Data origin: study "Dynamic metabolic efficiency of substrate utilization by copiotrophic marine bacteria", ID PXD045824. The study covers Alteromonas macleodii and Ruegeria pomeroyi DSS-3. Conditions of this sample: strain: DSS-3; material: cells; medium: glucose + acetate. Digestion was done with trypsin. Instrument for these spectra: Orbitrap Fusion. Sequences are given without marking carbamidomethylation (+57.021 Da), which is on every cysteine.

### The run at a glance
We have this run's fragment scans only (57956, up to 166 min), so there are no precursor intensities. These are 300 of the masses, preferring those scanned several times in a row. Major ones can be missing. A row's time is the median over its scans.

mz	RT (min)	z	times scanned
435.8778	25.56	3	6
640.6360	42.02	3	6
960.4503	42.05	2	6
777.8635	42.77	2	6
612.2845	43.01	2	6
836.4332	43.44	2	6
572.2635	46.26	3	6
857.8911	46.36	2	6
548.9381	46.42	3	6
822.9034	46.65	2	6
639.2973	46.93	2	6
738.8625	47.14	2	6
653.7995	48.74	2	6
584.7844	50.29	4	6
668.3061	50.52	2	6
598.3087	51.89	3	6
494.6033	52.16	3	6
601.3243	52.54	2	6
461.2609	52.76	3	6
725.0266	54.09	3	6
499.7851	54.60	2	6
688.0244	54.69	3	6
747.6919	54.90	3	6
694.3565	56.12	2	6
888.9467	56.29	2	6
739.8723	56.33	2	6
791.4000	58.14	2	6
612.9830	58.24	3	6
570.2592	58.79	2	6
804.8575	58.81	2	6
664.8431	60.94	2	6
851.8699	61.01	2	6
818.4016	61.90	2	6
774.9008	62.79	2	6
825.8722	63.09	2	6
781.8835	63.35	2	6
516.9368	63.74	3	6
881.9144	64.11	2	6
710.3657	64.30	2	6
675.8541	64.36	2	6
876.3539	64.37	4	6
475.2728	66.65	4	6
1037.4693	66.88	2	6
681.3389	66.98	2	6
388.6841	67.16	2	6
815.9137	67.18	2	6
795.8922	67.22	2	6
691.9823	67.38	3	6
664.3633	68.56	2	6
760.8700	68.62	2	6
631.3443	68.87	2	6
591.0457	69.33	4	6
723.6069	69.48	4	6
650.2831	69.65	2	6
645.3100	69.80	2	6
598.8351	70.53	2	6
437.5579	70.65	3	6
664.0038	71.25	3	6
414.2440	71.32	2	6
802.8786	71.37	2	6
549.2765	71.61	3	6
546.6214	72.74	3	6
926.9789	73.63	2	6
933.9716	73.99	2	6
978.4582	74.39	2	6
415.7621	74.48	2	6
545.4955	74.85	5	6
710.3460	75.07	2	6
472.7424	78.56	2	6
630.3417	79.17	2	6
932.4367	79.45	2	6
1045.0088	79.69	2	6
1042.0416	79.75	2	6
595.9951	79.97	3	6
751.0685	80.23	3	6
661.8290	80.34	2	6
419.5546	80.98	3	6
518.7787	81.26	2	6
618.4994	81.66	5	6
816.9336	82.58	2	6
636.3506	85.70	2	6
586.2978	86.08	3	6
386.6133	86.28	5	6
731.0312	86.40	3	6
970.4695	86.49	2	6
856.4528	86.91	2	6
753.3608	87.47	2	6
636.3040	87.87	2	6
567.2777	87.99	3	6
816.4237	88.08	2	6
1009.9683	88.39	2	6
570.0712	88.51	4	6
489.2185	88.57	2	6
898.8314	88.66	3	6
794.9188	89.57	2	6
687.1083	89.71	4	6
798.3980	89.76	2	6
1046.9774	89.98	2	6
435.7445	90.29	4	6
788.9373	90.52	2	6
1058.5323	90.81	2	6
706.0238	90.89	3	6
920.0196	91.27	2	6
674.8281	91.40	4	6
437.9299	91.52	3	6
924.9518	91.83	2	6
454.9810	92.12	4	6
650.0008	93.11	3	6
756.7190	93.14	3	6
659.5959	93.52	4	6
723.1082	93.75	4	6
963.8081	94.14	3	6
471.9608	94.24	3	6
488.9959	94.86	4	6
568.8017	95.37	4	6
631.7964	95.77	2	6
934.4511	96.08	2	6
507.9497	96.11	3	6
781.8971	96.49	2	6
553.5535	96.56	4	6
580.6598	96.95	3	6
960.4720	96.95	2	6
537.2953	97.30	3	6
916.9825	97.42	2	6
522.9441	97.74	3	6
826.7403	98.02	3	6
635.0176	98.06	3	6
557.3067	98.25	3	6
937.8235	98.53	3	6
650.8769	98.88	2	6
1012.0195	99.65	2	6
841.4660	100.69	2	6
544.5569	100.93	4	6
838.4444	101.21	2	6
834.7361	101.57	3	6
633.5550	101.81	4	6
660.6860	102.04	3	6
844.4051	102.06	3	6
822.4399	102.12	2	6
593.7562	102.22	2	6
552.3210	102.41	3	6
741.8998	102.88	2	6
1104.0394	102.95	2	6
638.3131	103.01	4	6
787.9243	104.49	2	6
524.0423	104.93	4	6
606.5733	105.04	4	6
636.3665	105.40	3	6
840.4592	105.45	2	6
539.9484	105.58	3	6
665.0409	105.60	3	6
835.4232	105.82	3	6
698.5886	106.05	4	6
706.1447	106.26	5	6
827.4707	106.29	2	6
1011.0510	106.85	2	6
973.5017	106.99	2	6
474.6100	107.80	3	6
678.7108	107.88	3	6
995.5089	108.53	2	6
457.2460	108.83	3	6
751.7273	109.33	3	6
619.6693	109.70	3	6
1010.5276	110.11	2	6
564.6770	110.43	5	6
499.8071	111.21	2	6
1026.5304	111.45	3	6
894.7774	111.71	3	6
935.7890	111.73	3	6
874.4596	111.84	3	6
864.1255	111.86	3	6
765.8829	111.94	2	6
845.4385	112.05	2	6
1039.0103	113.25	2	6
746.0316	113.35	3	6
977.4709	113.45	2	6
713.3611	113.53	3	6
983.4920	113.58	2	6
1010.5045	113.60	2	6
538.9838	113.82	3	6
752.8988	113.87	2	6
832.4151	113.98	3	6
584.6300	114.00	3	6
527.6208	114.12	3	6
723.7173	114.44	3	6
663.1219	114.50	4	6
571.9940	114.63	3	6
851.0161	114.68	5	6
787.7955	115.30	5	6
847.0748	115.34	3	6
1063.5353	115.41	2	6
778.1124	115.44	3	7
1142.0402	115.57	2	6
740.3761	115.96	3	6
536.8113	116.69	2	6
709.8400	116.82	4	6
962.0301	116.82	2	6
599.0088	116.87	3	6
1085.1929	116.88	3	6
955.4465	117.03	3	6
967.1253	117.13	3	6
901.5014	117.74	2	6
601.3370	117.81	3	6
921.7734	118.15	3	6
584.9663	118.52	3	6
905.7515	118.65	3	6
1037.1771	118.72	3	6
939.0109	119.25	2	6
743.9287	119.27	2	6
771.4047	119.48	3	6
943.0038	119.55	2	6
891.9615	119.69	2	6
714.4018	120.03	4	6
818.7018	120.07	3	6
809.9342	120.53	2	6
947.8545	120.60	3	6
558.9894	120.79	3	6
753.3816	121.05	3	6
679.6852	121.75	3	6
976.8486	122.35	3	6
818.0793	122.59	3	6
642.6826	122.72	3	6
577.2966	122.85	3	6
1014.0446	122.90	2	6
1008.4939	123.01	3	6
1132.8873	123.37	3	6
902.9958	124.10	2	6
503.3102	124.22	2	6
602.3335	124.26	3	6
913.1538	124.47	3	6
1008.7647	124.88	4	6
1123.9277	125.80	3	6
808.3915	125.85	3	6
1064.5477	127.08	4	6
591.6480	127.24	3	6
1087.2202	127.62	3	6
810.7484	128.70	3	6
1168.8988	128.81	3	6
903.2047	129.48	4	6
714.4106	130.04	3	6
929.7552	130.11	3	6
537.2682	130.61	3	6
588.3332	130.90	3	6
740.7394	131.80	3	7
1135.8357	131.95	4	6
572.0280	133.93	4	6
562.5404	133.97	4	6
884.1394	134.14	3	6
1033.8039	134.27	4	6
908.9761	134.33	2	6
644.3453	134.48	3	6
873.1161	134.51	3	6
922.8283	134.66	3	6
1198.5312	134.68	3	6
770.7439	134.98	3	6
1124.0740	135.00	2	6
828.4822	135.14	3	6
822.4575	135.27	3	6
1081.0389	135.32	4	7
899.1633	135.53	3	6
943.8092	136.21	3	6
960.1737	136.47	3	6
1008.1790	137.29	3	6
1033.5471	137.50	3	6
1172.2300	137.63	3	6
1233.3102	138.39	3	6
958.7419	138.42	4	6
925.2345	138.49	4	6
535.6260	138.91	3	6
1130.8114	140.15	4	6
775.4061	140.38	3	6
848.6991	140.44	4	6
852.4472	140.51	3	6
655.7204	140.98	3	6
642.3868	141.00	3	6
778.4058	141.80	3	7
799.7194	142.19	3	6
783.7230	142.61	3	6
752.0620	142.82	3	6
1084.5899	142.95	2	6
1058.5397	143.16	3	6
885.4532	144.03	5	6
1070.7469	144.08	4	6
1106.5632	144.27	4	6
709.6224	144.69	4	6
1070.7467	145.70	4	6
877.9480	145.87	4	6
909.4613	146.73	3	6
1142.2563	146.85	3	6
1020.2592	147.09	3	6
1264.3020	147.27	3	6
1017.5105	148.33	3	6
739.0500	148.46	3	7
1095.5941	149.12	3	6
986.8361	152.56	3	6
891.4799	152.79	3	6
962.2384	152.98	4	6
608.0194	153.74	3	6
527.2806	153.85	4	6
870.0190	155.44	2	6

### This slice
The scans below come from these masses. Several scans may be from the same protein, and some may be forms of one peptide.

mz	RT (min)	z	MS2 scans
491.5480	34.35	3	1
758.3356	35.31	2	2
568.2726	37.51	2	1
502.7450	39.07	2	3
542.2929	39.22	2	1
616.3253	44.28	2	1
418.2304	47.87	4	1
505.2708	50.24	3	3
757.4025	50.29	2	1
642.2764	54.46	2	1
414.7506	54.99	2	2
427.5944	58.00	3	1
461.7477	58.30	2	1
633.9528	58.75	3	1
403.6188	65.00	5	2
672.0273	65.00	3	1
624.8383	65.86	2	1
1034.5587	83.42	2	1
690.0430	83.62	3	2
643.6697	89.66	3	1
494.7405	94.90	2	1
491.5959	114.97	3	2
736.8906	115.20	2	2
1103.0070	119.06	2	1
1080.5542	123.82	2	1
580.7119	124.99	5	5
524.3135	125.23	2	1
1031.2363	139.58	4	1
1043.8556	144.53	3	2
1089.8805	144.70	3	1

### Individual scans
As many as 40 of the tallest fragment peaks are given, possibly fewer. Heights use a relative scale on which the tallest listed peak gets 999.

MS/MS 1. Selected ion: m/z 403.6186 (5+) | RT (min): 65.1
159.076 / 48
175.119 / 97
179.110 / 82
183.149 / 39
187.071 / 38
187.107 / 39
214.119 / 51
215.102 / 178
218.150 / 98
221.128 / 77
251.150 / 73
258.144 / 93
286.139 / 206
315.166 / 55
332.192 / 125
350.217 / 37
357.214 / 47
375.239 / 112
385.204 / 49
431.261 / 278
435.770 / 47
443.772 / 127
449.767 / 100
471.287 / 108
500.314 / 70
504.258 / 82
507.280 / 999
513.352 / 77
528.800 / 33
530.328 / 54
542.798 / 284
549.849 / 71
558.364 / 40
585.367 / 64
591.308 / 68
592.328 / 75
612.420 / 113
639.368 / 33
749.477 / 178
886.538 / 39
Proposed sequence: VDAVQGDCAVLHHVIRPK
How sure: 99%
From: Surface antigen domain-containing protein (SPO0876a, V5UZ05)
Matched peaks: 513.352 -> y(4), 612.420 -> y(5), 749.477 -> y(6), 375.239 -> y(6)++, 886.538 -> y(7), 443.772 -> y(7)++, 500.314 -> y(8)++, 549.849 -> y(9)++, 585.367 -> y(10)++, 215.102 -> b(2), 286.139 -> b(3), 385.204 -> b(4), 187.107 -> a(2), 258.144 -> a(3), 357.214 -> a(4), 350.217 -> int(VLH)

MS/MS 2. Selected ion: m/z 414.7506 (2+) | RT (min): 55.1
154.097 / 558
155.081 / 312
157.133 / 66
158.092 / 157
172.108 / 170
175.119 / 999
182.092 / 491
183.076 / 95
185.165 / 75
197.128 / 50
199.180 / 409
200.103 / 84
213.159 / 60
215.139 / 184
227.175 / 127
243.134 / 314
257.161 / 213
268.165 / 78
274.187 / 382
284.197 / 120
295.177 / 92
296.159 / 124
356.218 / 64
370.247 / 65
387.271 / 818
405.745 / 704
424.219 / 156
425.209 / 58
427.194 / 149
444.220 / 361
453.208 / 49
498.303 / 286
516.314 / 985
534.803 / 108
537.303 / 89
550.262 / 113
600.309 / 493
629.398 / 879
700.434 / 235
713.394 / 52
Proposed sequence: QALEIVR
How sure: 99%
From: Protein translocase subunit SecD (secD, Q5LR11)
Matched peaks: 175.119 -> y(1), 274.187 -> y(2), 387.271 -> y(3), 516.314 -> y(4), 629.398 -> y(5), 700.434 -> y(6), 200.103 -> b(2), 158.092 -> y(1)-NH3, 257.161 -> y(2)-NH3, 370.247 -> y(3)-NH3, 498.303 -> y(4)-H2O, 182.092 -> b(2)-H2O, 183.076 -> b(2)-NH3, 295.177 -> b(3)-H2O, 296.159 -> b(3)-NH3, 424.219 -> b(4)-H2O, 537.303 -> b(5)-H2O, 172.108 -> a(2), 405.745 -> prec-H2O++, 185.165 -> int(IV-CO), 213.159 -> int(IV), 215.139 -> int(LE-CO), 243.134 -> int(LE), 356.218 -> int(LEI)

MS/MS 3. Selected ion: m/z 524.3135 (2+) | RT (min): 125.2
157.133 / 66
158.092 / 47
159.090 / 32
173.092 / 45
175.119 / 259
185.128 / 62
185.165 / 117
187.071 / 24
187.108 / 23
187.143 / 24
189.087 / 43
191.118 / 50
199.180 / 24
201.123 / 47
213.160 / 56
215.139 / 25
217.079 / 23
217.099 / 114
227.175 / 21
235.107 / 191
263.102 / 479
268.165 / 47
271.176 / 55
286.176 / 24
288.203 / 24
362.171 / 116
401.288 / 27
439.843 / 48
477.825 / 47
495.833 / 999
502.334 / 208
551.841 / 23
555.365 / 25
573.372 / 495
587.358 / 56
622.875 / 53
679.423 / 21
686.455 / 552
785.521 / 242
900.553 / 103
Proposed sequence: FDVLATLLR
How sure: 99%
From: Transcriptional regulator PecS (pecS, Q5LMI0)
Matched peaks: 175.119 -> y(1), 288.203 -> y(2), 401.288 -> y(3), 502.334 -> y(4), 573.372 -> y(5), 686.455 -> y(6), 785.521 -> y(7), 900.553 -> y(8), 263.102 -> b(2), 362.171 -> b(3), 158.092 -> y(1)-NH3, 271.176 -> y(2)-NH3, 555.365 -> y(5)-H2O, 235.107 -> a(2), 157.133 -> int(LA-CO), 173.092 -> int(AT), 185.128 -> int(LA), 185.165 -> int(VL-CO), 187.143 -> int(TL-CO), 199.180 -> int(LL-CO), 213.160 -> int(VL), 215.139 -> int(TL), 227.175 -> int(LL), 268.165 -> int(LAT-H2O), 286.176 -> int(LAT)

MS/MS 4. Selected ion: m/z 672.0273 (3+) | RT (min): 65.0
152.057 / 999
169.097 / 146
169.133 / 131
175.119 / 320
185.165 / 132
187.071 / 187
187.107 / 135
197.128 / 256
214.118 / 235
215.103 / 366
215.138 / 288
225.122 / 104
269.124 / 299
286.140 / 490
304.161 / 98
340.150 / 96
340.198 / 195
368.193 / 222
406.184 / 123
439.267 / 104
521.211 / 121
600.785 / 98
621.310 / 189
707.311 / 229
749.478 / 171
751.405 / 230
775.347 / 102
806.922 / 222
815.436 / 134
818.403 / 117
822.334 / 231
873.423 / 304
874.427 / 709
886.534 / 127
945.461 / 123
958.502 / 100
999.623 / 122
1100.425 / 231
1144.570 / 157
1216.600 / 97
The same neutral mass as scan 1, in a different charge state and at about the same time. Recurring here: scan 1's b(2), b(3), y(6) and y(7).
Proposed sequence: VDAVQGDCAVLHHVIRPK
How sure: 90%
From: Surface antigen domain-containing protein (SPO0876a, V5UZ05)
Matched peaks: 749.478 -> y(6), 886.534 -> y(7), 999.623 -> y(8), 751.405 -> y(13)++, 815.436 -> y(14)++, 215.103 -> b(2), 286.140 -> b(3), 806.922 -> y(14)-NH3++, 187.107 -> a(2)

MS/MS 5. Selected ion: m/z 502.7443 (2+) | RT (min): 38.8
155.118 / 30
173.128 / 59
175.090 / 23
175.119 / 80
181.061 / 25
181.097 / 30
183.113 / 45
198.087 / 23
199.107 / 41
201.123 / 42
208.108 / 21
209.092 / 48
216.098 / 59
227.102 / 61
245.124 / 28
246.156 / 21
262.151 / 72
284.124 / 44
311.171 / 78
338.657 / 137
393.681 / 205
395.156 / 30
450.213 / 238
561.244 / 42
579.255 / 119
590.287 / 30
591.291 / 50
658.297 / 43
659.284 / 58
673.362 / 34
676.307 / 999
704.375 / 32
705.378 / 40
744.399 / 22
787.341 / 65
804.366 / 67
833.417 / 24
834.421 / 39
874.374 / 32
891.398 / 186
Proposed sequence: ISQPEGMSR
How sure: 99%
From: Protein translocase subunit SecD (secD, Q5LR11)
Matched peaks: 175.119 -> y(1), 262.151 -> y(2), 450.213 -> y(4), 579.255 -> y(5), 676.307 -> y(6), 338.657 -> y(6)++, 804.366 -> y(7), 891.398 -> y(8), 201.123 -> b(2), 245.124 -> y(2)-NH3, 561.244 -> y(5)-H2O, 658.297 -> y(6)-H2O, 659.284 -> y(6)-NH3, 787.341 -> y(7)-NH3, 393.681 -> y(7)-H2O++, 874.374 -> y(8)-NH3, 183.113 -> b(2)-H2O, 311.171 -> b(3)-H2O, 173.128 -> a(2), 198.087 -> int(SQ-H2O), 199.107 -> int(PE-CO), 209.092 -> int(PE-H2O), 216.098 -> int(SQ), 227.102 -> int(PE), 284.124 -> int(PEG)

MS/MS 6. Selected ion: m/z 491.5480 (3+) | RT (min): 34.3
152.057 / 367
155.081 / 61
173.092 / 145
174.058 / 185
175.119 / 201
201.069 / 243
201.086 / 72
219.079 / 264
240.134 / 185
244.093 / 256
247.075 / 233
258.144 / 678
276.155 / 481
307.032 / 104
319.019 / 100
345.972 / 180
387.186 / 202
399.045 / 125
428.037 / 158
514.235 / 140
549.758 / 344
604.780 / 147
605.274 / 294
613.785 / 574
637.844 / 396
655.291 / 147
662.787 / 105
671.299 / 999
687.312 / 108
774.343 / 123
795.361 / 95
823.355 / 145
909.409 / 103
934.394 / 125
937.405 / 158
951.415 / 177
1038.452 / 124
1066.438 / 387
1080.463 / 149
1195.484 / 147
Proposed sequence: MDQATRDSYEEK
How sure: 99%
From: Methyltransferase, FkbM family (SPO1356, Q5LTQ7)
Matched peaks: 276.155 -> y(2), 655.291 -> y(5), 514.235 -> y(8)++, 549.758 -> y(9)++, 613.785 -> y(10)++, 671.299 -> y(11)++, 247.075 -> b(2), 258.144 -> y(2)-H2O, 387.186 -> y(3)-H2O, 604.780 -> y(10)-H2O++, 605.274 -> y(10)-NH3++, 662.787 -> y(11)-NH3++, 219.079 -> a(2), 155.081 -> int(AT-H2O), 173.092 -> int(AT), 244.093 -> int(DQ)

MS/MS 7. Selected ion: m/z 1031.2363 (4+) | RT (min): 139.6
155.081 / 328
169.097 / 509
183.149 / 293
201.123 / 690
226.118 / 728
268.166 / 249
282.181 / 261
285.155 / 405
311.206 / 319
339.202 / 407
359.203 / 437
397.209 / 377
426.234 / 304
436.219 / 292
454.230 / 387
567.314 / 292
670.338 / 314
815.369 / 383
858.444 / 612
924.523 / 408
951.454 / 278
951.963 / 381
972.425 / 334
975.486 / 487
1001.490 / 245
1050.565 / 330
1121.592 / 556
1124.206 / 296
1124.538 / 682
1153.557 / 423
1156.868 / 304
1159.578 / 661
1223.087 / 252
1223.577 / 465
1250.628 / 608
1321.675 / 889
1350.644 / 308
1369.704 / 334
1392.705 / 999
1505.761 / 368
Proposed sequence: unassigned

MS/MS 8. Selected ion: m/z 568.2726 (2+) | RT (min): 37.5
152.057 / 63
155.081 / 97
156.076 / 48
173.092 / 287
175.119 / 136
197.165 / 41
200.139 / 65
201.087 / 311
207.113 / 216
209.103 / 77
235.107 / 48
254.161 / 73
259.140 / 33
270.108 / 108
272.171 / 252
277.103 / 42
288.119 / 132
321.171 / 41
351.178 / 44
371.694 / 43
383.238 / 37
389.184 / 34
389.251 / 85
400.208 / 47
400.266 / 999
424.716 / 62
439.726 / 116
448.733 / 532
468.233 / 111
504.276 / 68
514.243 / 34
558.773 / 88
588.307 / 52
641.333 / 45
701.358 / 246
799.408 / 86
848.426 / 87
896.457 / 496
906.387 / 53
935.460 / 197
Proposed sequence: AESFGEDPRK
How sure: 90%
From: Methyltransferase, FkbM family (SPO1356, Q5LTQ7)
Matched peaks: 400.266 -> y(3), 701.358 -> y(6), 351.178 -> y(6)++, 848.426 -> y(7), 424.716 -> y(7)++, 935.460 -> y(8), 468.233 -> y(8)++, 201.087 -> b(2), 288.119 -> b(3), 383.238 -> y(3)-NH3, 270.108 -> b(3)-H2O, 173.092 -> a(2), 207.113 -> int(SF-CO), 235.107 -> int(SF), 254.161 -> int(PR)

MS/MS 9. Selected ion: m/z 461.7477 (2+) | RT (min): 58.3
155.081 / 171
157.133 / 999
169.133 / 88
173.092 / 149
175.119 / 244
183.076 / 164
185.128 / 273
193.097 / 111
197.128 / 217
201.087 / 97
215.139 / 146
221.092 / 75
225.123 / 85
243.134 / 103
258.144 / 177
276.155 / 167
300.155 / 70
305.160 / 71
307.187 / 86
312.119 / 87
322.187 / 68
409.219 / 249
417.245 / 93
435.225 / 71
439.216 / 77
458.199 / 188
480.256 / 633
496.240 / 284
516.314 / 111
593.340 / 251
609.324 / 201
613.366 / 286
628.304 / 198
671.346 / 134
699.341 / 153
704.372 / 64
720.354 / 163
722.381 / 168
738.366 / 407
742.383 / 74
Proposed sequence: AIELGYEK
How sure: 99%
From: Protein translocase subunit SecD (secD, Q5LR11)
Matched peaks: 276.155 -> y(2), 439.216 -> y(3), 496.240 -> y(4), 609.324 -> y(5), 738.366 -> y(6), 185.128 -> b(2), 258.144 -> y(2)-H2O, 720.354 -> y(6)-H2O, 157.133 -> a(2), 300.155 -> int(ELG)
Another precursor seems to contribute: EAEIASFR (2+, m/z 461.74): 175.119 -> y(1), 201.087 -> b(2), 322.187 -> y(2), 409.219 -> y(3), 480.256 -> y(4), 593.340 -> y(5), 722.381 -> y(6)

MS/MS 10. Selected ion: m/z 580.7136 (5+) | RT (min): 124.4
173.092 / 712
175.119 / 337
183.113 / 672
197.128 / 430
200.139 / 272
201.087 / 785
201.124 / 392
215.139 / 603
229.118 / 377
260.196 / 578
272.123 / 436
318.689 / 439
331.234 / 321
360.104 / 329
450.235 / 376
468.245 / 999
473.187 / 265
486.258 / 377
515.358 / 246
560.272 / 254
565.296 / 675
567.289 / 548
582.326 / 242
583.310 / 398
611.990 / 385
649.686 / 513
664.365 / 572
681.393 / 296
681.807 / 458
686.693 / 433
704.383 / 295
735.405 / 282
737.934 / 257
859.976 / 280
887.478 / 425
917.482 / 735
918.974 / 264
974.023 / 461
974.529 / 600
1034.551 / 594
Proposed sequence: unidentified

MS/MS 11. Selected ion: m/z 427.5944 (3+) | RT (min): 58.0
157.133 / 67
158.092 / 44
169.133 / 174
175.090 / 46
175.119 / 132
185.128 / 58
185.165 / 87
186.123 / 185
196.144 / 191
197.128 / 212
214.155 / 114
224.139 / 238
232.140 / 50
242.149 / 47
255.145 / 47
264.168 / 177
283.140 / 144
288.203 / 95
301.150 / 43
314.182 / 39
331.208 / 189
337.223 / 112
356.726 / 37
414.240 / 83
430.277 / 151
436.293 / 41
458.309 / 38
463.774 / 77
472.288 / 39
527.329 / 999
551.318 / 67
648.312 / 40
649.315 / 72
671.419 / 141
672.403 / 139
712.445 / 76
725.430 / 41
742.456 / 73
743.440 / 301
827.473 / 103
Proposed sequence: QLIVDGKPVVGR
How sure: 99%
From: Surface antigen domain-containing protein (SPO0876a, V5UZ05)
Matched peaks: 175.119 -> y(1), 232.140 -> y(2), 331.208 -> y(3), 430.277 -> y(4), 527.329 -> y(5), 264.168 -> y(5)++, 712.445 -> y(7), 356.726 -> y(7)++, 827.473 -> y(8), 414.240 -> y(8)++, 463.774 -> y(9)++, 242.149 -> b(2), 158.092 -> y(1)-NH3, 314.182 -> y(3)-NH3, 224.139 -> b(2)-H2O, 337.223 -> b(3)-H2O, 436.293 -> b(4)-H2O, 551.318 -> b(5)-H2O, 214.155 -> a(2), 169.133 -> int(PV-CO), 186.123 -> int(GK), 197.128 -> int(PV), 301.150 -> int(DGK)

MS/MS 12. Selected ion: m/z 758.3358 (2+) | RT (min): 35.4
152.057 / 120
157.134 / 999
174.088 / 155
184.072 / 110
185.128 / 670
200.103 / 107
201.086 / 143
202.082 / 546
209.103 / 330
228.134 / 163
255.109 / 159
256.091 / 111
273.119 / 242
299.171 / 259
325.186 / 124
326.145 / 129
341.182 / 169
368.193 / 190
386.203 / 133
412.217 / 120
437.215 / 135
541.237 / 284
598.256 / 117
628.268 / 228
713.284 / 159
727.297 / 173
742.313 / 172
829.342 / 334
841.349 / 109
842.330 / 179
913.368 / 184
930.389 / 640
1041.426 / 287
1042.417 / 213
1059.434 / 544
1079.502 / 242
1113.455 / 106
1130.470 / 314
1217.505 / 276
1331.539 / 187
Proposed sequence: ALNSAETSNSHADQA
How sure: 99%
From: Transcriptional regulator PecS (pecS, Q5LMI0)
Matched peaks: 541.237 -> y(5), 628.268 -> y(6), 742.313 -> y(7), 829.342 -> y(8), 930.389 -> y(9), 1059.434 -> y(10), 1130.470 -> y(11), 1217.505 -> y(12), 1331.539 -> y(13), 185.128 -> b(2), 299.171 -> b(3), 386.203 -> b(4), 200.103 -> y(2)-H2O, 201.086 -> y(2)-NH3, 913.368 -> y(9)-NH3, 1041.426 -> y(10)-H2O, 368.193 -> b(4)-H2O, 157.134 -> a(2), 174.088 -> int(NS-CO), 184.072 -> int(NS-H2O), 202.082 -> int(NS), 209.103 -> int(HA), 228.134 -> int(LN), 255.109 -> int(NSA-H2O), 273.119 -> int(NSA)

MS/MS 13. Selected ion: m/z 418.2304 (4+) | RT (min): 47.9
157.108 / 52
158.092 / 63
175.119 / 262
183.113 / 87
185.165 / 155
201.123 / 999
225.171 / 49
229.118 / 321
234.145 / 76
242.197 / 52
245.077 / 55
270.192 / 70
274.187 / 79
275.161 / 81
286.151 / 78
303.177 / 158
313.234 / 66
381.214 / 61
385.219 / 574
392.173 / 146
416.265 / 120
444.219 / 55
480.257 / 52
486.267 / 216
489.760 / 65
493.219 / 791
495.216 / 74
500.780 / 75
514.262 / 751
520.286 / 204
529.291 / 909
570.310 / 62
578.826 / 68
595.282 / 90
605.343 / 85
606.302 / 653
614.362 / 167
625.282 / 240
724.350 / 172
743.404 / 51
Proposed sequence: RIDEVGTREPTIQR
How sure: 99%
From: Protein translocase subunit SecD (secD, Q5LR11)
Matched peaks: 175.119 -> y(1), 303.177 -> y(2), 416.265 -> y(3), 614.362 -> y(5), 743.404 -> y(6), 500.780 -> y(8)++, 529.291 -> y(9)++, 578.826 -> y(10)++, 270.192 -> b(2), 385.219 -> b(3), 514.262 -> b(4), 157.108 -> y(1)-H2O, 158.092 -> y(1)-NH3, 286.151 -> y(2)-NH3, 520.286 -> y(9)-H2O++, 570.310 -> y(10)-NH3++, 242.197 -> a(2), 486.267 -> a(4), 201.123 -> int(ID-CO), 229.118 -> int(ID), 245.077 -> int(DE), 444.219 -> int(GTRE)

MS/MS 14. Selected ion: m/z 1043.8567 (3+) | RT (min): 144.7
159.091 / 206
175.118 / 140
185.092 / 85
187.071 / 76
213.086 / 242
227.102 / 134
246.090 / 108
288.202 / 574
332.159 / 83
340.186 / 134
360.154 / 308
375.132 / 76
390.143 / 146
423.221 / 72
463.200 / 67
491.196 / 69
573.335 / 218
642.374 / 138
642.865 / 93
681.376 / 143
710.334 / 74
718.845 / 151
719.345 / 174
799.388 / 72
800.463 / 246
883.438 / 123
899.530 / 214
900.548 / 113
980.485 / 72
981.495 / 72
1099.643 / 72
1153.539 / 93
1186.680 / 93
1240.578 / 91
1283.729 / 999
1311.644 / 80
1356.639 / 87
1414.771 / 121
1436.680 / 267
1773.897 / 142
Proposed sequence: GETPELTATAAQWPDFMPSSLVNLGLDLR
How sure: 90%
From: Protein translocase subunit SecD (secD, Q5LR11)
Matched peaks: 175.118 -> y(1), 288.202 -> y(2), 573.335 -> y(5), 800.463 -> y(7), 899.530 -> y(8), 1099.643 -> y(10), 1186.680 -> y(11), 1283.729 -> y(12), 642.374 -> y(12)++, 1414.771 -> y(13), 187.071 -> b(2), 799.388 -> b(8), 1356.639 -> b(13), 710.334 -> b(7)-H2O, 1153.539 -> b(12)-NH3, 185.092 -> int(PS), 213.086 -> int(PD), 227.102 -> int(PE), 340.186 -> int(PEL), 360.154 -> int(PDF), 463.200 -> int(FMPS), 491.196 -> int(PDFM), 159.091 -> immonium W

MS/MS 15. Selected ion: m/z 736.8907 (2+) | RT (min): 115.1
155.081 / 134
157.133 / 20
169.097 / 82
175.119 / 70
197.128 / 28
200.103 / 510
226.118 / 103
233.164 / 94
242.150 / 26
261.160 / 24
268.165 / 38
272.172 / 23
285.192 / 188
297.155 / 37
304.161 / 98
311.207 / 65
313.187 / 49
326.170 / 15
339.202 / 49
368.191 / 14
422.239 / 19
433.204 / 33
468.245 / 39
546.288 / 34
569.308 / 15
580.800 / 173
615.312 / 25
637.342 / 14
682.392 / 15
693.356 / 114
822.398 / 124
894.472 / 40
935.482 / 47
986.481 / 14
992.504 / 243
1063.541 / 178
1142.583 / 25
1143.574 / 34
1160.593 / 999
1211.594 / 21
Proposed sequence: AGALPAGLEFLEER
How sure: 99%
From: Protein translocase subunit SecD (secD, Q5LR11)
Matched peaks: 175.119 -> y(1), 304.161 -> y(2), 433.204 -> y(3), 546.288 -> y(4), 693.356 -> y(5), 822.398 -> y(6), 935.482 -> y(7), 468.245 -> y(7)++, 992.504 -> y(8), 1063.541 -> y(9), 1160.593 -> y(10), 580.800 -> y(10)++, 637.342 -> y(11)++, 200.103 -> b(3), 313.187 -> b(4), 1142.583 -> y(10)-H2O, 1143.574 -> y(10)-NH3, 285.192 -> a(4), 169.097 -> int(PA), 226.118 -> int(PAG), 242.150 -> int(GAL), 339.202 -> int(GALP), 615.312 -> int(PAGLEF)
Another precursor seems to contribute: FIDTTPDLFQFK (2+, m/z 736.38): 261.160 -> b(2), 422.239 -> y(3), 569.308 -> y(4), 682.392 -> y(5), 894.472 -> y(7), 1211.594 -> y(10)

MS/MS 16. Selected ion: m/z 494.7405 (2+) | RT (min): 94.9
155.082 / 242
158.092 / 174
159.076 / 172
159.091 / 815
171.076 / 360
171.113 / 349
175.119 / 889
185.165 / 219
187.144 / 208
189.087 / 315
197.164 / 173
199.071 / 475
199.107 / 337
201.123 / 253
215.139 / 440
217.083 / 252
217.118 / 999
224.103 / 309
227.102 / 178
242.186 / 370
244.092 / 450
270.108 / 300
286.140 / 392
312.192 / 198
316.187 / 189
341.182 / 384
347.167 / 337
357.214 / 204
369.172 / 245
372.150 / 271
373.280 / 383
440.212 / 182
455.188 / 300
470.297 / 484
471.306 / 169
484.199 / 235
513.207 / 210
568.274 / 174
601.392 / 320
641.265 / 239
Proposed sequence: GADGAWTLTP
How sure: 90%
From: Surface antigen domain-containing protein (SPO0876a, V5UZ05)
Matched peaks: 217.118 -> y(2), 244.092 -> b(3), 372.150 -> b(5), 199.107 -> y(2)-H2O, 312.192 -> y(3)-H2O, 641.265 -> b(7)-H2O, 316.187 -> int(TLT), 159.091 -> immonium W

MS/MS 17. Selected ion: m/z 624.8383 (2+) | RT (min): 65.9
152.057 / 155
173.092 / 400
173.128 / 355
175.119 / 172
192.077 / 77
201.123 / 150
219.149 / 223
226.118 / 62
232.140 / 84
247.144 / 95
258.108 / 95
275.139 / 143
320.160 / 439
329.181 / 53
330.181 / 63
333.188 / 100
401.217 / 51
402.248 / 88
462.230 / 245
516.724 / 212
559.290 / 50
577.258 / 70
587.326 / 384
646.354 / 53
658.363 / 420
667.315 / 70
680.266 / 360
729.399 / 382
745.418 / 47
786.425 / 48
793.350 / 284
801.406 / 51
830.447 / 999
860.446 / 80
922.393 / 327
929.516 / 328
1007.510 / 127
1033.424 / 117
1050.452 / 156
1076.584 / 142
Proposed sequence: TAFVTAAGQGIGR
How sure: 99%
From: Oxidoreductase, short chain dehydrogenase/reductase family (SPO2427, Q5LQR1)
Matched peaks: 175.119 -> y(1), 232.140 -> y(2), 402.248 -> y(4), 587.326 -> y(6), 658.363 -> y(7), 729.399 -> y(8), 830.447 -> y(9), 929.516 -> y(10), 1076.584 -> y(11), 173.092 -> b(2), 320.160 -> b(3), 401.217 -> b(4)-H2O, 173.128 -> int(VT-CO), 201.123 -> int(VT), 219.149 -> int(FV-CO), 247.144 -> int(FV)

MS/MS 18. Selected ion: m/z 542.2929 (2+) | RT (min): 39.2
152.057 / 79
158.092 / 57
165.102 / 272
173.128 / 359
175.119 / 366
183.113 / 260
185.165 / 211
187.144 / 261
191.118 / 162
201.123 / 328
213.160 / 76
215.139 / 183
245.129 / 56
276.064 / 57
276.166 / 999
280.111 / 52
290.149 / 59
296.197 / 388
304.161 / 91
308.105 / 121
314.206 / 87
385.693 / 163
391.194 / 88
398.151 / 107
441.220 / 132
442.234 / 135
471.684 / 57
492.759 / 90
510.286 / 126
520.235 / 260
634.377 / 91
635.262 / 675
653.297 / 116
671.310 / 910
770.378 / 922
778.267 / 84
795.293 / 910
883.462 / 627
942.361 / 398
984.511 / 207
Proposed sequence: VTLVETHER
How sure: 99%
From: Methyltransferase, FkbM family (SPO1356, Q5LTQ7)
Matched peaks: 175.119 -> y(1), 304.161 -> y(2), 441.220 -> y(3), 671.310 -> y(5), 770.378 -> y(6), 385.693 -> y(6)++, 883.462 -> y(7), 442.234 -> y(7)++, 984.511 -> y(8), 492.759 -> y(8)++, 201.123 -> b(2), 314.206 -> b(3), 158.092 -> y(1)-NH3, 653.297 -> y(5)-H2O, 183.113 -> b(2)-H2O, 296.197 -> b(3)-H2O, 173.128 -> a(2), 185.165 -> int(LV-CO), 187.144 -> int(TL-CO), 213.160 -> int(LV), 215.139 -> int(TL)
Another precursor seems to contribute: AAFCDEDTR (2+, m/z 542.72): 276.166 -> y(2), 290.149 -> b(3), 391.194 -> y(3), 520.235 -> y(4), 635.262 -> y(5), 795.293 -> y(6), 942.361 -> y(7)

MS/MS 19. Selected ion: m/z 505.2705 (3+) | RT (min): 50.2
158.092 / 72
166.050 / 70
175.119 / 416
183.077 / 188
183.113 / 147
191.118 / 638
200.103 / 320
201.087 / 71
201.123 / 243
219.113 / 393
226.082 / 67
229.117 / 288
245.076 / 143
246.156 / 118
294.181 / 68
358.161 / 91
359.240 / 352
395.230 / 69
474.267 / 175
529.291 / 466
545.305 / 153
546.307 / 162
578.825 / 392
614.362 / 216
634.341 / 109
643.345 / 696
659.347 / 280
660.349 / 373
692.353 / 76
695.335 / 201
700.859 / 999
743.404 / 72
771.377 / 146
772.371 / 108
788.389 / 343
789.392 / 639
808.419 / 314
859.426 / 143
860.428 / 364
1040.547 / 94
Relative to scan 13, the neutral mass is about 156.10 Da lighter. The peaks in common include scan 13's y(1), y(5), y(6), y(9)++ and y(10)++. Shifted by that mass: scan 13's b(3) to 229.117 (b(2) here), b(4) to 358.161 (b(3) here).
Proposed sequence: IDEVGTREPTIQR
How sure: 99%
From: Protein translocase subunit SecD (secD, Q5LR11)
Matched peaks: 175.119 -> y(1), 614.362 -> y(5), 743.404 -> y(6), 529.291 -> y(9)++, 578.825 -> y(10)++, 643.345 -> y(11)++, 700.859 -> y(12)++, 229.117 -> b(2), 358.161 -> b(3), 158.092 -> y(1)-NH3, 1040.547 -> y(9)-NH3, 634.341 -> y(11)-H2O++, 692.353 -> y(12)-NH3++, 201.123 -> a(2), 245.076 -> int(DE)
Another precursor seems to contribute: FAENADLAR (2+, m/z 503.75): 219.113 -> b(2), 246.156 -> y(2), 359.240 -> y(3), 474.267 -> y(4), 545.305 -> y(5), 659.347 -> y(6), 788.389 -> y(7), 859.426 -> y(8)

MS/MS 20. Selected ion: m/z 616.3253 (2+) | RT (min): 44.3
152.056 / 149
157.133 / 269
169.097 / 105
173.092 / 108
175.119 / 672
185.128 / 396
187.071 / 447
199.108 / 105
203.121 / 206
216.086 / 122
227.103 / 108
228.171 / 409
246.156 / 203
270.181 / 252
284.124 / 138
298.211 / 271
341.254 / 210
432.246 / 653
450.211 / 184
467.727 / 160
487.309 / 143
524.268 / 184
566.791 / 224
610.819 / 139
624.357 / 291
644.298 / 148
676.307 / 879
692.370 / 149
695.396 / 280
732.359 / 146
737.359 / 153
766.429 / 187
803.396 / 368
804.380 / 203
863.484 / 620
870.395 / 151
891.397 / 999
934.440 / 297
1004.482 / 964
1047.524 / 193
Compared with scan 5, this peptide measures about 227.16 Da heavier. The peaks in common include scan 5's y(1), y(4), y(6) and y(8).
Proposed sequence: VKISQPEGMSR
How sure: 99%
From: Protein translocase subunit SecD (secD, Q5LR11)
Matched peaks: 175.119 -> y(1), 450.211 -> y(4), 676.307 -> y(6), 891.397 -> y(8), 1004.482 -> y(9), 566.791 -> y(10)++, 228.171 -> b(2), 341.254 -> b(3), 284.124 -> int(PEG)

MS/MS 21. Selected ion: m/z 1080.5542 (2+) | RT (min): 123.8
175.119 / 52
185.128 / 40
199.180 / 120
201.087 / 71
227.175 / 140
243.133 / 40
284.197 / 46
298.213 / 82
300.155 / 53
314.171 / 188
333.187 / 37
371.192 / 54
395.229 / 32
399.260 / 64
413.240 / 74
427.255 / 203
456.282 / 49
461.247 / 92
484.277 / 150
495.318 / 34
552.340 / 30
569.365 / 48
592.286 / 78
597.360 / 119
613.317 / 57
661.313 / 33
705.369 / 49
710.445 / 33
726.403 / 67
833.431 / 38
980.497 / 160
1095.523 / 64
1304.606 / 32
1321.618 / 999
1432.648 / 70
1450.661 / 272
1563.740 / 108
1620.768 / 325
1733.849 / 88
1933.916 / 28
Proposed sequence: IIAELGLEPEDFQLMGAASR
How sure: 99%
From: Surface antigen domain-containing protein (SPO0876a, V5UZ05)
Matched peaks: 175.119 -> y(1), 333.187 -> y(3), 461.247 -> y(5), 592.286 -> y(6), 705.369 -> y(7), 833.431 -> y(8), 980.497 -> y(9), 1095.523 -> y(10), 1321.618 -> y(12), 661.313 -> y(12)++, 1450.661 -> y(13), 1563.740 -> y(14), 1620.768 -> y(15), 1733.849 -> y(16), 1933.916 -> y(18), 227.175 -> b(2), 298.213 -> b(3), 427.255 -> b(4), 597.360 -> b(6), 710.445 -> b(7), 1432.648 -> y(13)-H2O, 199.180 -> a(2), 399.260 -> a(4), 569.365 -> a(6), 185.128 -> int(IA), 201.087 -> int(AE), 243.133 -> int(EL), 284.197 -> int(LGL), 300.155 -> int(ELG), 314.171 -> int(IAE), 371.192 -> int(AELG), 413.240 -> int(ELGL)

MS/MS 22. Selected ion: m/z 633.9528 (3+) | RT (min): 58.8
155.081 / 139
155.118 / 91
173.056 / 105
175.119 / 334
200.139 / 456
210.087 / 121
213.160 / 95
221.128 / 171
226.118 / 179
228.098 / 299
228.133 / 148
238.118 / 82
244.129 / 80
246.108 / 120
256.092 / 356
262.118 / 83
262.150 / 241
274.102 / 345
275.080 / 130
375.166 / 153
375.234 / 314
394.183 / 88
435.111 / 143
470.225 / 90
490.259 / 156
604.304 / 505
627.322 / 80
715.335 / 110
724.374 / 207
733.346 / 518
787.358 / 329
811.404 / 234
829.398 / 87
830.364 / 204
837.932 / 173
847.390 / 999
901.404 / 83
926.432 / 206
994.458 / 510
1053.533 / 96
Proposed sequence: CNCIAPGTVDSPSLHDR with an M+1 precursor
How sure: 90%
From: Oxidoreductase, short chain dehydrogenase/reductase family (SPO2427, Q5LQR1)
Matched peaks: 175.119 -> y(1), 627.322 -> y(5), 724.374 -> y(6), 811.404 -> y(7), 926.432 -> y(8), 275.080 -> b(2), 435.111 -> b(3)

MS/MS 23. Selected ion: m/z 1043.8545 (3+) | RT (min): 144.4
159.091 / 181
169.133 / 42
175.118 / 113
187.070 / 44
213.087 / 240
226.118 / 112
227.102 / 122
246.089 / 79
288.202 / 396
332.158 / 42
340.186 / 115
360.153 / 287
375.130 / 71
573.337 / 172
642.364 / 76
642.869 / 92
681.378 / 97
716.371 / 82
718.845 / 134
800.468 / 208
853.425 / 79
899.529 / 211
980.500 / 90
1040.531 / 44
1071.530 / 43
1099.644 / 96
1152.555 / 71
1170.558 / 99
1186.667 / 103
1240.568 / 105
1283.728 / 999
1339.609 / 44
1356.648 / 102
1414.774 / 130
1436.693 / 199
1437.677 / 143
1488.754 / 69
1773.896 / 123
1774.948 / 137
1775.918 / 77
Same precursor as scan 14 and at about the same time. The peaks in common include scan 14's y(5), y(7), y(8), y(10), y(11), y(12), y(12)++ and y(13).
Proposed sequence: GETPELTATAAQWPDFMPSSLVNLGLDLR
How sure: 90%
From: Protein translocase subunit SecD (secD, Q5LR11)
Matched peaks: 175.118 -> y(1), 288.202 -> y(2), 573.337 -> y(5), 800.468 -> y(7), 899.529 -> y(8), 1099.644 -> y(10), 1186.667 -> y(11), 1283.728 -> y(12), 642.364 -> y(12)++, 1414.774 -> y(13), 1773.896 -> y(16), 980.500 -> y(17)++, 187.070 -> b(2), 1170.558 -> b(12), 1356.648 -> b(13), 1071.530 -> y(19)-NH3++, 1152.555 -> b(12)-H2O, 1339.609 -> b(13)-NH3, 213.087 -> int(PD), 227.102 -> int(PE), 340.186 -> int(PEL), 360.153 -> int(PDF), 159.091 -> immonium W, 642.869 -> y(12)++ isotope

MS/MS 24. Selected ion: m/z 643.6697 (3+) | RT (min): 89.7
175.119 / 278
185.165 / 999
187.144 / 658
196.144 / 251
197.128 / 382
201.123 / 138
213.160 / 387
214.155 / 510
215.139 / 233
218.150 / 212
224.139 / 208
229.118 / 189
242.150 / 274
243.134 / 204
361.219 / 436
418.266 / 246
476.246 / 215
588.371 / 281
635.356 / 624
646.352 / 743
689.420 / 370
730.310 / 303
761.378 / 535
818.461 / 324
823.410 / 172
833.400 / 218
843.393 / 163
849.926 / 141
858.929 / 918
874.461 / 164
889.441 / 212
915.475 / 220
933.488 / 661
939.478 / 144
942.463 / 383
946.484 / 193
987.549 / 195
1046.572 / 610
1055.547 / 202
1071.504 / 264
Proposed sequence: VIATDRNGDLLDGLDVSR
How sure: 99%
From: Oxidoreductase, short chain dehydrogenase/reductase family (SPO2427, Q5LQR1)
Matched peaks: 175.119 -> y(1), 361.219 -> y(3), 476.246 -> y(4), 646.352 -> y(6), 761.378 -> y(7), 874.461 -> y(8), 987.549 -> y(9), 823.410 -> y(15)++, 858.929 -> y(16)++, 915.475 -> y(17)++, 213.160 -> b(2), 942.463 -> b(9), 1055.547 -> b(10), 849.926 -> y(16)-H2O++, 185.165 -> a(2), 201.123 -> int(DL-CO), 229.118 -> int(DL)

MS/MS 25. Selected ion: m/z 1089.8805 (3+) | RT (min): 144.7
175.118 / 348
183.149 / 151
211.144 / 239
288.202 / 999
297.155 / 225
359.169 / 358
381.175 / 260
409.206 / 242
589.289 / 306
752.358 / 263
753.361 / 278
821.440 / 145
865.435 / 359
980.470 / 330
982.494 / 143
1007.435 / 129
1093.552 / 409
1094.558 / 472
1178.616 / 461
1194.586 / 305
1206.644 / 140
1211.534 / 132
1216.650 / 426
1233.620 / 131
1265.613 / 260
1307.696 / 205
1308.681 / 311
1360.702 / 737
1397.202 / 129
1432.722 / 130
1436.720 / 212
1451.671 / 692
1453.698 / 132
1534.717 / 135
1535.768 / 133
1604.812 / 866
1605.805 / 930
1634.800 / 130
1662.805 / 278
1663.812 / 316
Proposed sequence: not identified
Some peaks fit a peptide that may have been co-isolated: MAGLEAEIHELAGEPFNVGSPAQVGEILFDK (3+, m/z 1090.21): 409.206 -> y(3), 821.440 -> y(7), 1194.586 -> b(11), 1216.650 -> y(11), 1265.613 -> b(12), 1360.702 -> y(13)

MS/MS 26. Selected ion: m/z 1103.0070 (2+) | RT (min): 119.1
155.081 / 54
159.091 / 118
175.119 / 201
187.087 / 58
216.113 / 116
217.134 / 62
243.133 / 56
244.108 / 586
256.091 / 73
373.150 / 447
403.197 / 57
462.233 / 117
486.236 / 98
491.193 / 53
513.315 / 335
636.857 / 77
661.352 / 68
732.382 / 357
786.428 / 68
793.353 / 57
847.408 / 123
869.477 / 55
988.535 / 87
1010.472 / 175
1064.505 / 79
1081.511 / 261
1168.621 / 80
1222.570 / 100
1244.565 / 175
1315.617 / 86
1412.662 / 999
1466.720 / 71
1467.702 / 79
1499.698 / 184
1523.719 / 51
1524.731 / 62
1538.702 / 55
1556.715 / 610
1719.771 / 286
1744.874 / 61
Proposed sequence: GWELYGSPAYAYDAANGIMR
How sure: 99%
From: DUF1737 domain-containing protein (SPO0354, Q5LXD6)
Matched peaks: 175.119 -> y(1), 661.352 -> y(6), 732.382 -> y(7), 847.408 -> y(8), 1010.472 -> y(9), 1081.511 -> y(10), 1244.565 -> y(11), 1315.617 -> y(12), 1412.662 -> y(13), 1499.698 -> y(14), 1556.715 -> y(15), 1719.771 -> y(16), 244.108 -> b(2), 373.150 -> b(3), 486.236 -> b(4), 793.353 -> b(7), 1538.702 -> y(15)-H2O, 216.113 -> a(2), 243.133 -> int(EL), 403.197 -> int(PAYA), 159.091 -> immonium W

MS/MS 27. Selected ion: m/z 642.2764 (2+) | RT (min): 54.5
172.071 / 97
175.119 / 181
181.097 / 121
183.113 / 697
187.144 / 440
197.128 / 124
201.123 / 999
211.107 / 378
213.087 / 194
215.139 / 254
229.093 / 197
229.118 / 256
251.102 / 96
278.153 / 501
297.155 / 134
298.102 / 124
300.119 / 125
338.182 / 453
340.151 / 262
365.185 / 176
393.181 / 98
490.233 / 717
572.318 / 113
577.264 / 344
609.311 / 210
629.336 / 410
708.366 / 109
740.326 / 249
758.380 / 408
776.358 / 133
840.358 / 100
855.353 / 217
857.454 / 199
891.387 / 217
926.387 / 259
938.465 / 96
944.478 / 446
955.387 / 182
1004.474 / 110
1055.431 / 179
Proposed sequence: EVEADYSPDMK
How sure: 99%
From: DUF1737 domain-containing protein (SPO0354, Q5LXD6)
Matched peaks: 278.153 -> y(2), 393.181 -> y(3), 490.233 -> y(4), 577.264 -> y(5), 740.326 -> y(6), 855.353 -> y(7), 926.387 -> y(8), 1055.431 -> y(9), 229.118 -> b(2), 211.107 -> b(2)-H2O, 340.151 -> b(3)-H2O, 201.123 -> a(2), 213.087 -> int(PD), 251.102 -> int(YS), 300.119 -> int(SPD)

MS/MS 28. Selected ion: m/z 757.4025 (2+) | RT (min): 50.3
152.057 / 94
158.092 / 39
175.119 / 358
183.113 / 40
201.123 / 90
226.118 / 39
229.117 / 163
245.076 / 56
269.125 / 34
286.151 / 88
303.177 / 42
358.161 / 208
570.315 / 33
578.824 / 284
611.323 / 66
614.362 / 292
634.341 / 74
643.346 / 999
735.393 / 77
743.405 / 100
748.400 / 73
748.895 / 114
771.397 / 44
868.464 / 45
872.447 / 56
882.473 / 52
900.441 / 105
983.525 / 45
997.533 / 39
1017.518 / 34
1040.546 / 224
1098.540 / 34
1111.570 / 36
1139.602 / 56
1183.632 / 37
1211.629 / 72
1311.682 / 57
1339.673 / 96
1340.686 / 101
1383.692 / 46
The same neutral mass as scan 19, in a different charge state and at about the same time. The peaks in common include that scan's b(2), b(3), y(1), y(5), y(6), y(10)++ and y(11)++.
Proposed sequence: IDEVGTREPTIQR
How sure: 99%
From: Protein translocase subunit SecD (secD, Q5LR11)
Matched peaks: 175.119 -> y(1), 303.177 -> y(2), 614.362 -> y(5), 743.405 -> y(6), 578.824 -> y(10)++, 643.346 -> y(11)++, 229.117 -> b(2), 358.161 -> b(3), 771.397 -> b(7), 900.441 -> b(8), 1098.540 -> b(10), 1211.629 -> b(11), 1339.673 -> b(12), 158.092 -> y(1)-NH3, 286.151 -> y(2)-NH3, 882.473 -> y(7)-NH3, 983.525 -> y(8)-NH3, 1040.546 -> y(9)-NH3, 570.315 -> y(10)-NH3++, 634.341 -> y(11)-H2O++, 1383.692 -> y(12)-NH3, 201.123 -> a(2), 872.447 -> a(8), 1183.632 -> a(11), 1311.682 -> a(12), 748.400 -> prec-H2O++, 748.895 -> prec-NH3++, 245.076 -> int(DE), 1340.686 -> b(12) isotope

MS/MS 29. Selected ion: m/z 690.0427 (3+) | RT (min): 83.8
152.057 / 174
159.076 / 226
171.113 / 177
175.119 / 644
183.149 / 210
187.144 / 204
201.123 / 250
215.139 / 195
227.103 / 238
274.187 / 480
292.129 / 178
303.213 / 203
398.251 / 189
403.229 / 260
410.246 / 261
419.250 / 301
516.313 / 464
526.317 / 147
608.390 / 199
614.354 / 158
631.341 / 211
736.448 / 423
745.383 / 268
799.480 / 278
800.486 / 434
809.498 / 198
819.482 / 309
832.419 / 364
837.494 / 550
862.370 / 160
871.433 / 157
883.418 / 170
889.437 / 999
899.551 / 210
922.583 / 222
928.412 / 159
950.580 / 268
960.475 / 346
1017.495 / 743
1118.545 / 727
Proposed sequence: GLARPIQTLTGAGSNDIEVR
How sure: 99%
From: Protein translocase subunit SecD (secD, Q5LR11)
Matched peaks: 175.119 -> y(1), 274.187 -> y(2), 403.229 -> y(3), 516.313 -> y(4), 631.341 -> y(5), 745.383 -> y(6), 832.419 -> y(7), 889.437 -> y(8), 960.475 -> y(9), 1017.495 -> y(10), 1118.545 -> y(11), 171.113 -> b(2), 398.251 -> b(4), 608.390 -> b(6), 736.448 -> b(7), 837.494 -> b(8), 419.250 -> b(8)++, 950.580 -> b(9), 526.317 -> b(10)++, 871.433 -> y(8)-H2O, 819.482 -> b(8)-H2O, 410.246 -> b(8)-H2O++, 809.498 -> a(8), 922.583 -> a(9), 159.076 -> int(TG), 187.144 -> int(TL-CO), 215.139 -> int(TL)

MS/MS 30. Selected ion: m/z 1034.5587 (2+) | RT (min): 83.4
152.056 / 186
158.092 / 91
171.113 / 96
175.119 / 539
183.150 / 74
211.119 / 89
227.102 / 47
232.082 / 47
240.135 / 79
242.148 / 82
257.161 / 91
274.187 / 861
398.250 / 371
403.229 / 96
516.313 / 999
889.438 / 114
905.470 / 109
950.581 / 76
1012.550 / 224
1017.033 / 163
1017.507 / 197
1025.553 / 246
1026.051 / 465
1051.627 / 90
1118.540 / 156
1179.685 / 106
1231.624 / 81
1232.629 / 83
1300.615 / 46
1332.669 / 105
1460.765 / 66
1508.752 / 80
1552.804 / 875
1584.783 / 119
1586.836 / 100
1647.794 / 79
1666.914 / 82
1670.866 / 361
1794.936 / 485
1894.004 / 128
Same neutral mass as scan 29, at another charge and at about the same time. Shared peaks include that scan's b(9), y(1), y(2), y(3), y(4), y(8), y(10) and y(11).
Proposed sequence: GLARPIQTLTGAGSNDIEVR
How sure: 99%
From: Protein translocase subunit SecD (secD, Q5LR11)
Matched peaks: 175.119 -> y(1), 274.187 -> y(2), 403.229 -> y(3), 516.313 -> y(4), 889.438 -> y(8), 1017.507 -> y(10), 1118.540 -> y(11), 1231.624 -> y(12), 1332.669 -> y(13), 1670.866 -> y(16), 171.113 -> b(2), 242.148 -> b(3), 398.250 -> b(4), 950.581 -> b(9), 1051.627 -> b(10), 1179.685 -> b(12), 1552.804 -> b(16), 1794.936 -> b(18), 1894.004 -> b(19), 158.092 -> y(1)-NH3, 257.161 -> y(2)-NH3, 905.470 -> y(17)-NH3++, 1025.553 -> prec-H2O++, 1026.051 -> prec-NH3++, 1232.629 -> y(12) isotope

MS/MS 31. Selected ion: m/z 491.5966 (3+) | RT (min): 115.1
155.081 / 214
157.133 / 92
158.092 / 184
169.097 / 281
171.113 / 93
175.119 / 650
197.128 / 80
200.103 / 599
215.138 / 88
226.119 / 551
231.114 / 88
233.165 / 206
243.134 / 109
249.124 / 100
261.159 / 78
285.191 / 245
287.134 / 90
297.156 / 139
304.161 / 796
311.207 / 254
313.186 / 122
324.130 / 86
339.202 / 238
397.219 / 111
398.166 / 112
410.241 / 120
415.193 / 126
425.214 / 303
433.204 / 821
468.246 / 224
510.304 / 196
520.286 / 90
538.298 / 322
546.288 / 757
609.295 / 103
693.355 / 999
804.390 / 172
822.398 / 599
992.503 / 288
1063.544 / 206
The same neutral mass as scan 15, at another charge and at about the same time. The peaks in common include that scan's y(2), y(3), y(4), y(5), y(6), y(7)++, y(8) and y(9).
Proposed sequence: AGALPAGLEFLEER
How sure: 99%
From: Protein translocase subunit SecD (secD, Q5LR11)
Matched peaks: 175.119 -> y(1), 304.161 -> y(2), 433.204 -> y(3), 546.288 -> y(4), 693.355 -> y(5), 822.398 -> y(6), 468.246 -> y(7)++, 992.503 -> y(8), 1063.544 -> y(9), 200.103 -> b(3), 313.186 -> b(4), 410.241 -> b(5), 538.298 -> b(7), 158.092 -> y(1)-NH3, 287.134 -> y(2)-NH3, 415.193 -> y(3)-H2O, 804.390 -> y(6)-H2O, 520.286 -> b(7)-H2O, 285.191 -> a(4), 510.304 -> a(7), 169.097 -> int(PA), 171.113 -> int(GL), 215.138 -> int(LE-CO), 226.119 -> int(PAG), 233.165 -> int(FL-CO), 243.134 -> int(LE), 261.159 -> int(FL), 339.202 -> int(GALP)

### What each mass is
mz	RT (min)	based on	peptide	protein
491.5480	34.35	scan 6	MDQATRDSYEEK	Methyltransferase, FkbM family (Q5LTQ7)
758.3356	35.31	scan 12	ALNSAETSNSHADQA	pecS
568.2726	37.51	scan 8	AESFGEDPRK	Methyltransferase, FkbM family (Q5LTQ7)
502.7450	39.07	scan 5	ISQPEGMSR	secD
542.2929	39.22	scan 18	VTLVETHER	Methyltransferase, FkbM family (Q5LTQ7)
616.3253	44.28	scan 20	VKISQPEGMSR	secD
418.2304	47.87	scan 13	RIDEVGTREPTIQR	secD
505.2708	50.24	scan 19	IDEVGTREPTIQR	secD
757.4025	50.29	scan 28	IDEVGTREPTIQR	secD
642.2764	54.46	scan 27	EVEADYSPDMK	DUF1737 domain-containing protein (Q5LXD6)
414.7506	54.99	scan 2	QALEIVR	secD
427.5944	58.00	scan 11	QLIVDGKPVVGR	Surface antigen domain-containing protein (V5UZ05)
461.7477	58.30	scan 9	AIELGYEK	secD
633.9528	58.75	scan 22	CNCIAPGTVDSPSLHDR with an M+1 precursor	Oxidoreductase, short chain dehydrogenase/reductase family (Q5LQR1)
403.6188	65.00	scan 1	VDAVQGDCAVLHHVIRPK	Surface antigen domain-containing protein (V5UZ05)
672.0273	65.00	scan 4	VDAVQGDCAVLHHVIRPK	Surface antigen domain-containing protein (V5UZ05)
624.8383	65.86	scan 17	TAFVTAAGQGIGR	Oxidoreductase, short chain dehydrogenase/reductase family (Q5LQR1)
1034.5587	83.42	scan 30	GLARPIQTLTGAGSNDIEVR	secD
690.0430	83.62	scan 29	GLARPIQTLTGAGSNDIEVR	secD
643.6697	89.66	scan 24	VIATDRNGDLLDGLDVSR	Oxidoreductase, short chain dehydrogenase/reductase family (Q5LQR1)
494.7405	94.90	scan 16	GADGAWTLTP	Surface antigen domain-containing protein (V5UZ05)
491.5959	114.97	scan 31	AGALPAGLEFLEER	secD
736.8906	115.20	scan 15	AGALPAGLEFLEER	secD
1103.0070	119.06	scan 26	GWELYGSPAYAYDAANGIMR	DUF1737 domain-containing protein (Q5LXD6)
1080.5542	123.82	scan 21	IIAELGLEPEDFQLMGAASR	Surface antigen domain-containing protein (V5UZ05)
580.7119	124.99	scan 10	no label	-
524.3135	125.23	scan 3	FDVLATLLR	pecS
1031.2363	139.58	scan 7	no label	-
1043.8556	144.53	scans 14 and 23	GETPELTATAAQWPDFMPSSLVNLGLDLR	secD
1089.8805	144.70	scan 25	no label	-

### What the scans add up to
- Scans 1, 4, 11, 16 and 21: 4 peptides of Surface antigen domain-containing protein (SPO0876a, V5UZ05). These scans cover residues 26-57, 74-91 and 106-115 of its 115 residues.
- Scans 2, 5, 9, 13, 14, 15, 19, 20, 23, 28, 29, 30 and 31: 9 peptides of Protein translocase subunit SecD (secD, Q5LR11). These scans cover residues 46-74, 126-136, 143-162, 187-193, 195-208, 365-378 and 479-486 of its 553 residues.
- Scans 3 and 12: 2 peptides of Transcriptional regulator PecS (pecS, Q5LMI0). These scans cover residues 54-62 and 155-169 of its 169 residues.
- Scans 6, 8 and 18: 3 peptides of Methyltransferase, FkbM family (SPO1356, Q5LTQ7). These scans cover residues 1-12, 109-118 and 190-198 of its 228 residues.
- Scans 17, 22 and 24: 3 peptides of Oxidoreductase, short chain dehydrogenase/reductase family (SPO2427, Q5LQR1). These scans cover residues 7-19, 32-49 and 167-183 of its 240 residues.
- Scans 26 and 27: 2 peptides of DUF1737 domain-containing protein (SPO0354, Q5LXD6). These scans cover residues 27-46 and 54-64 of its 68 residues.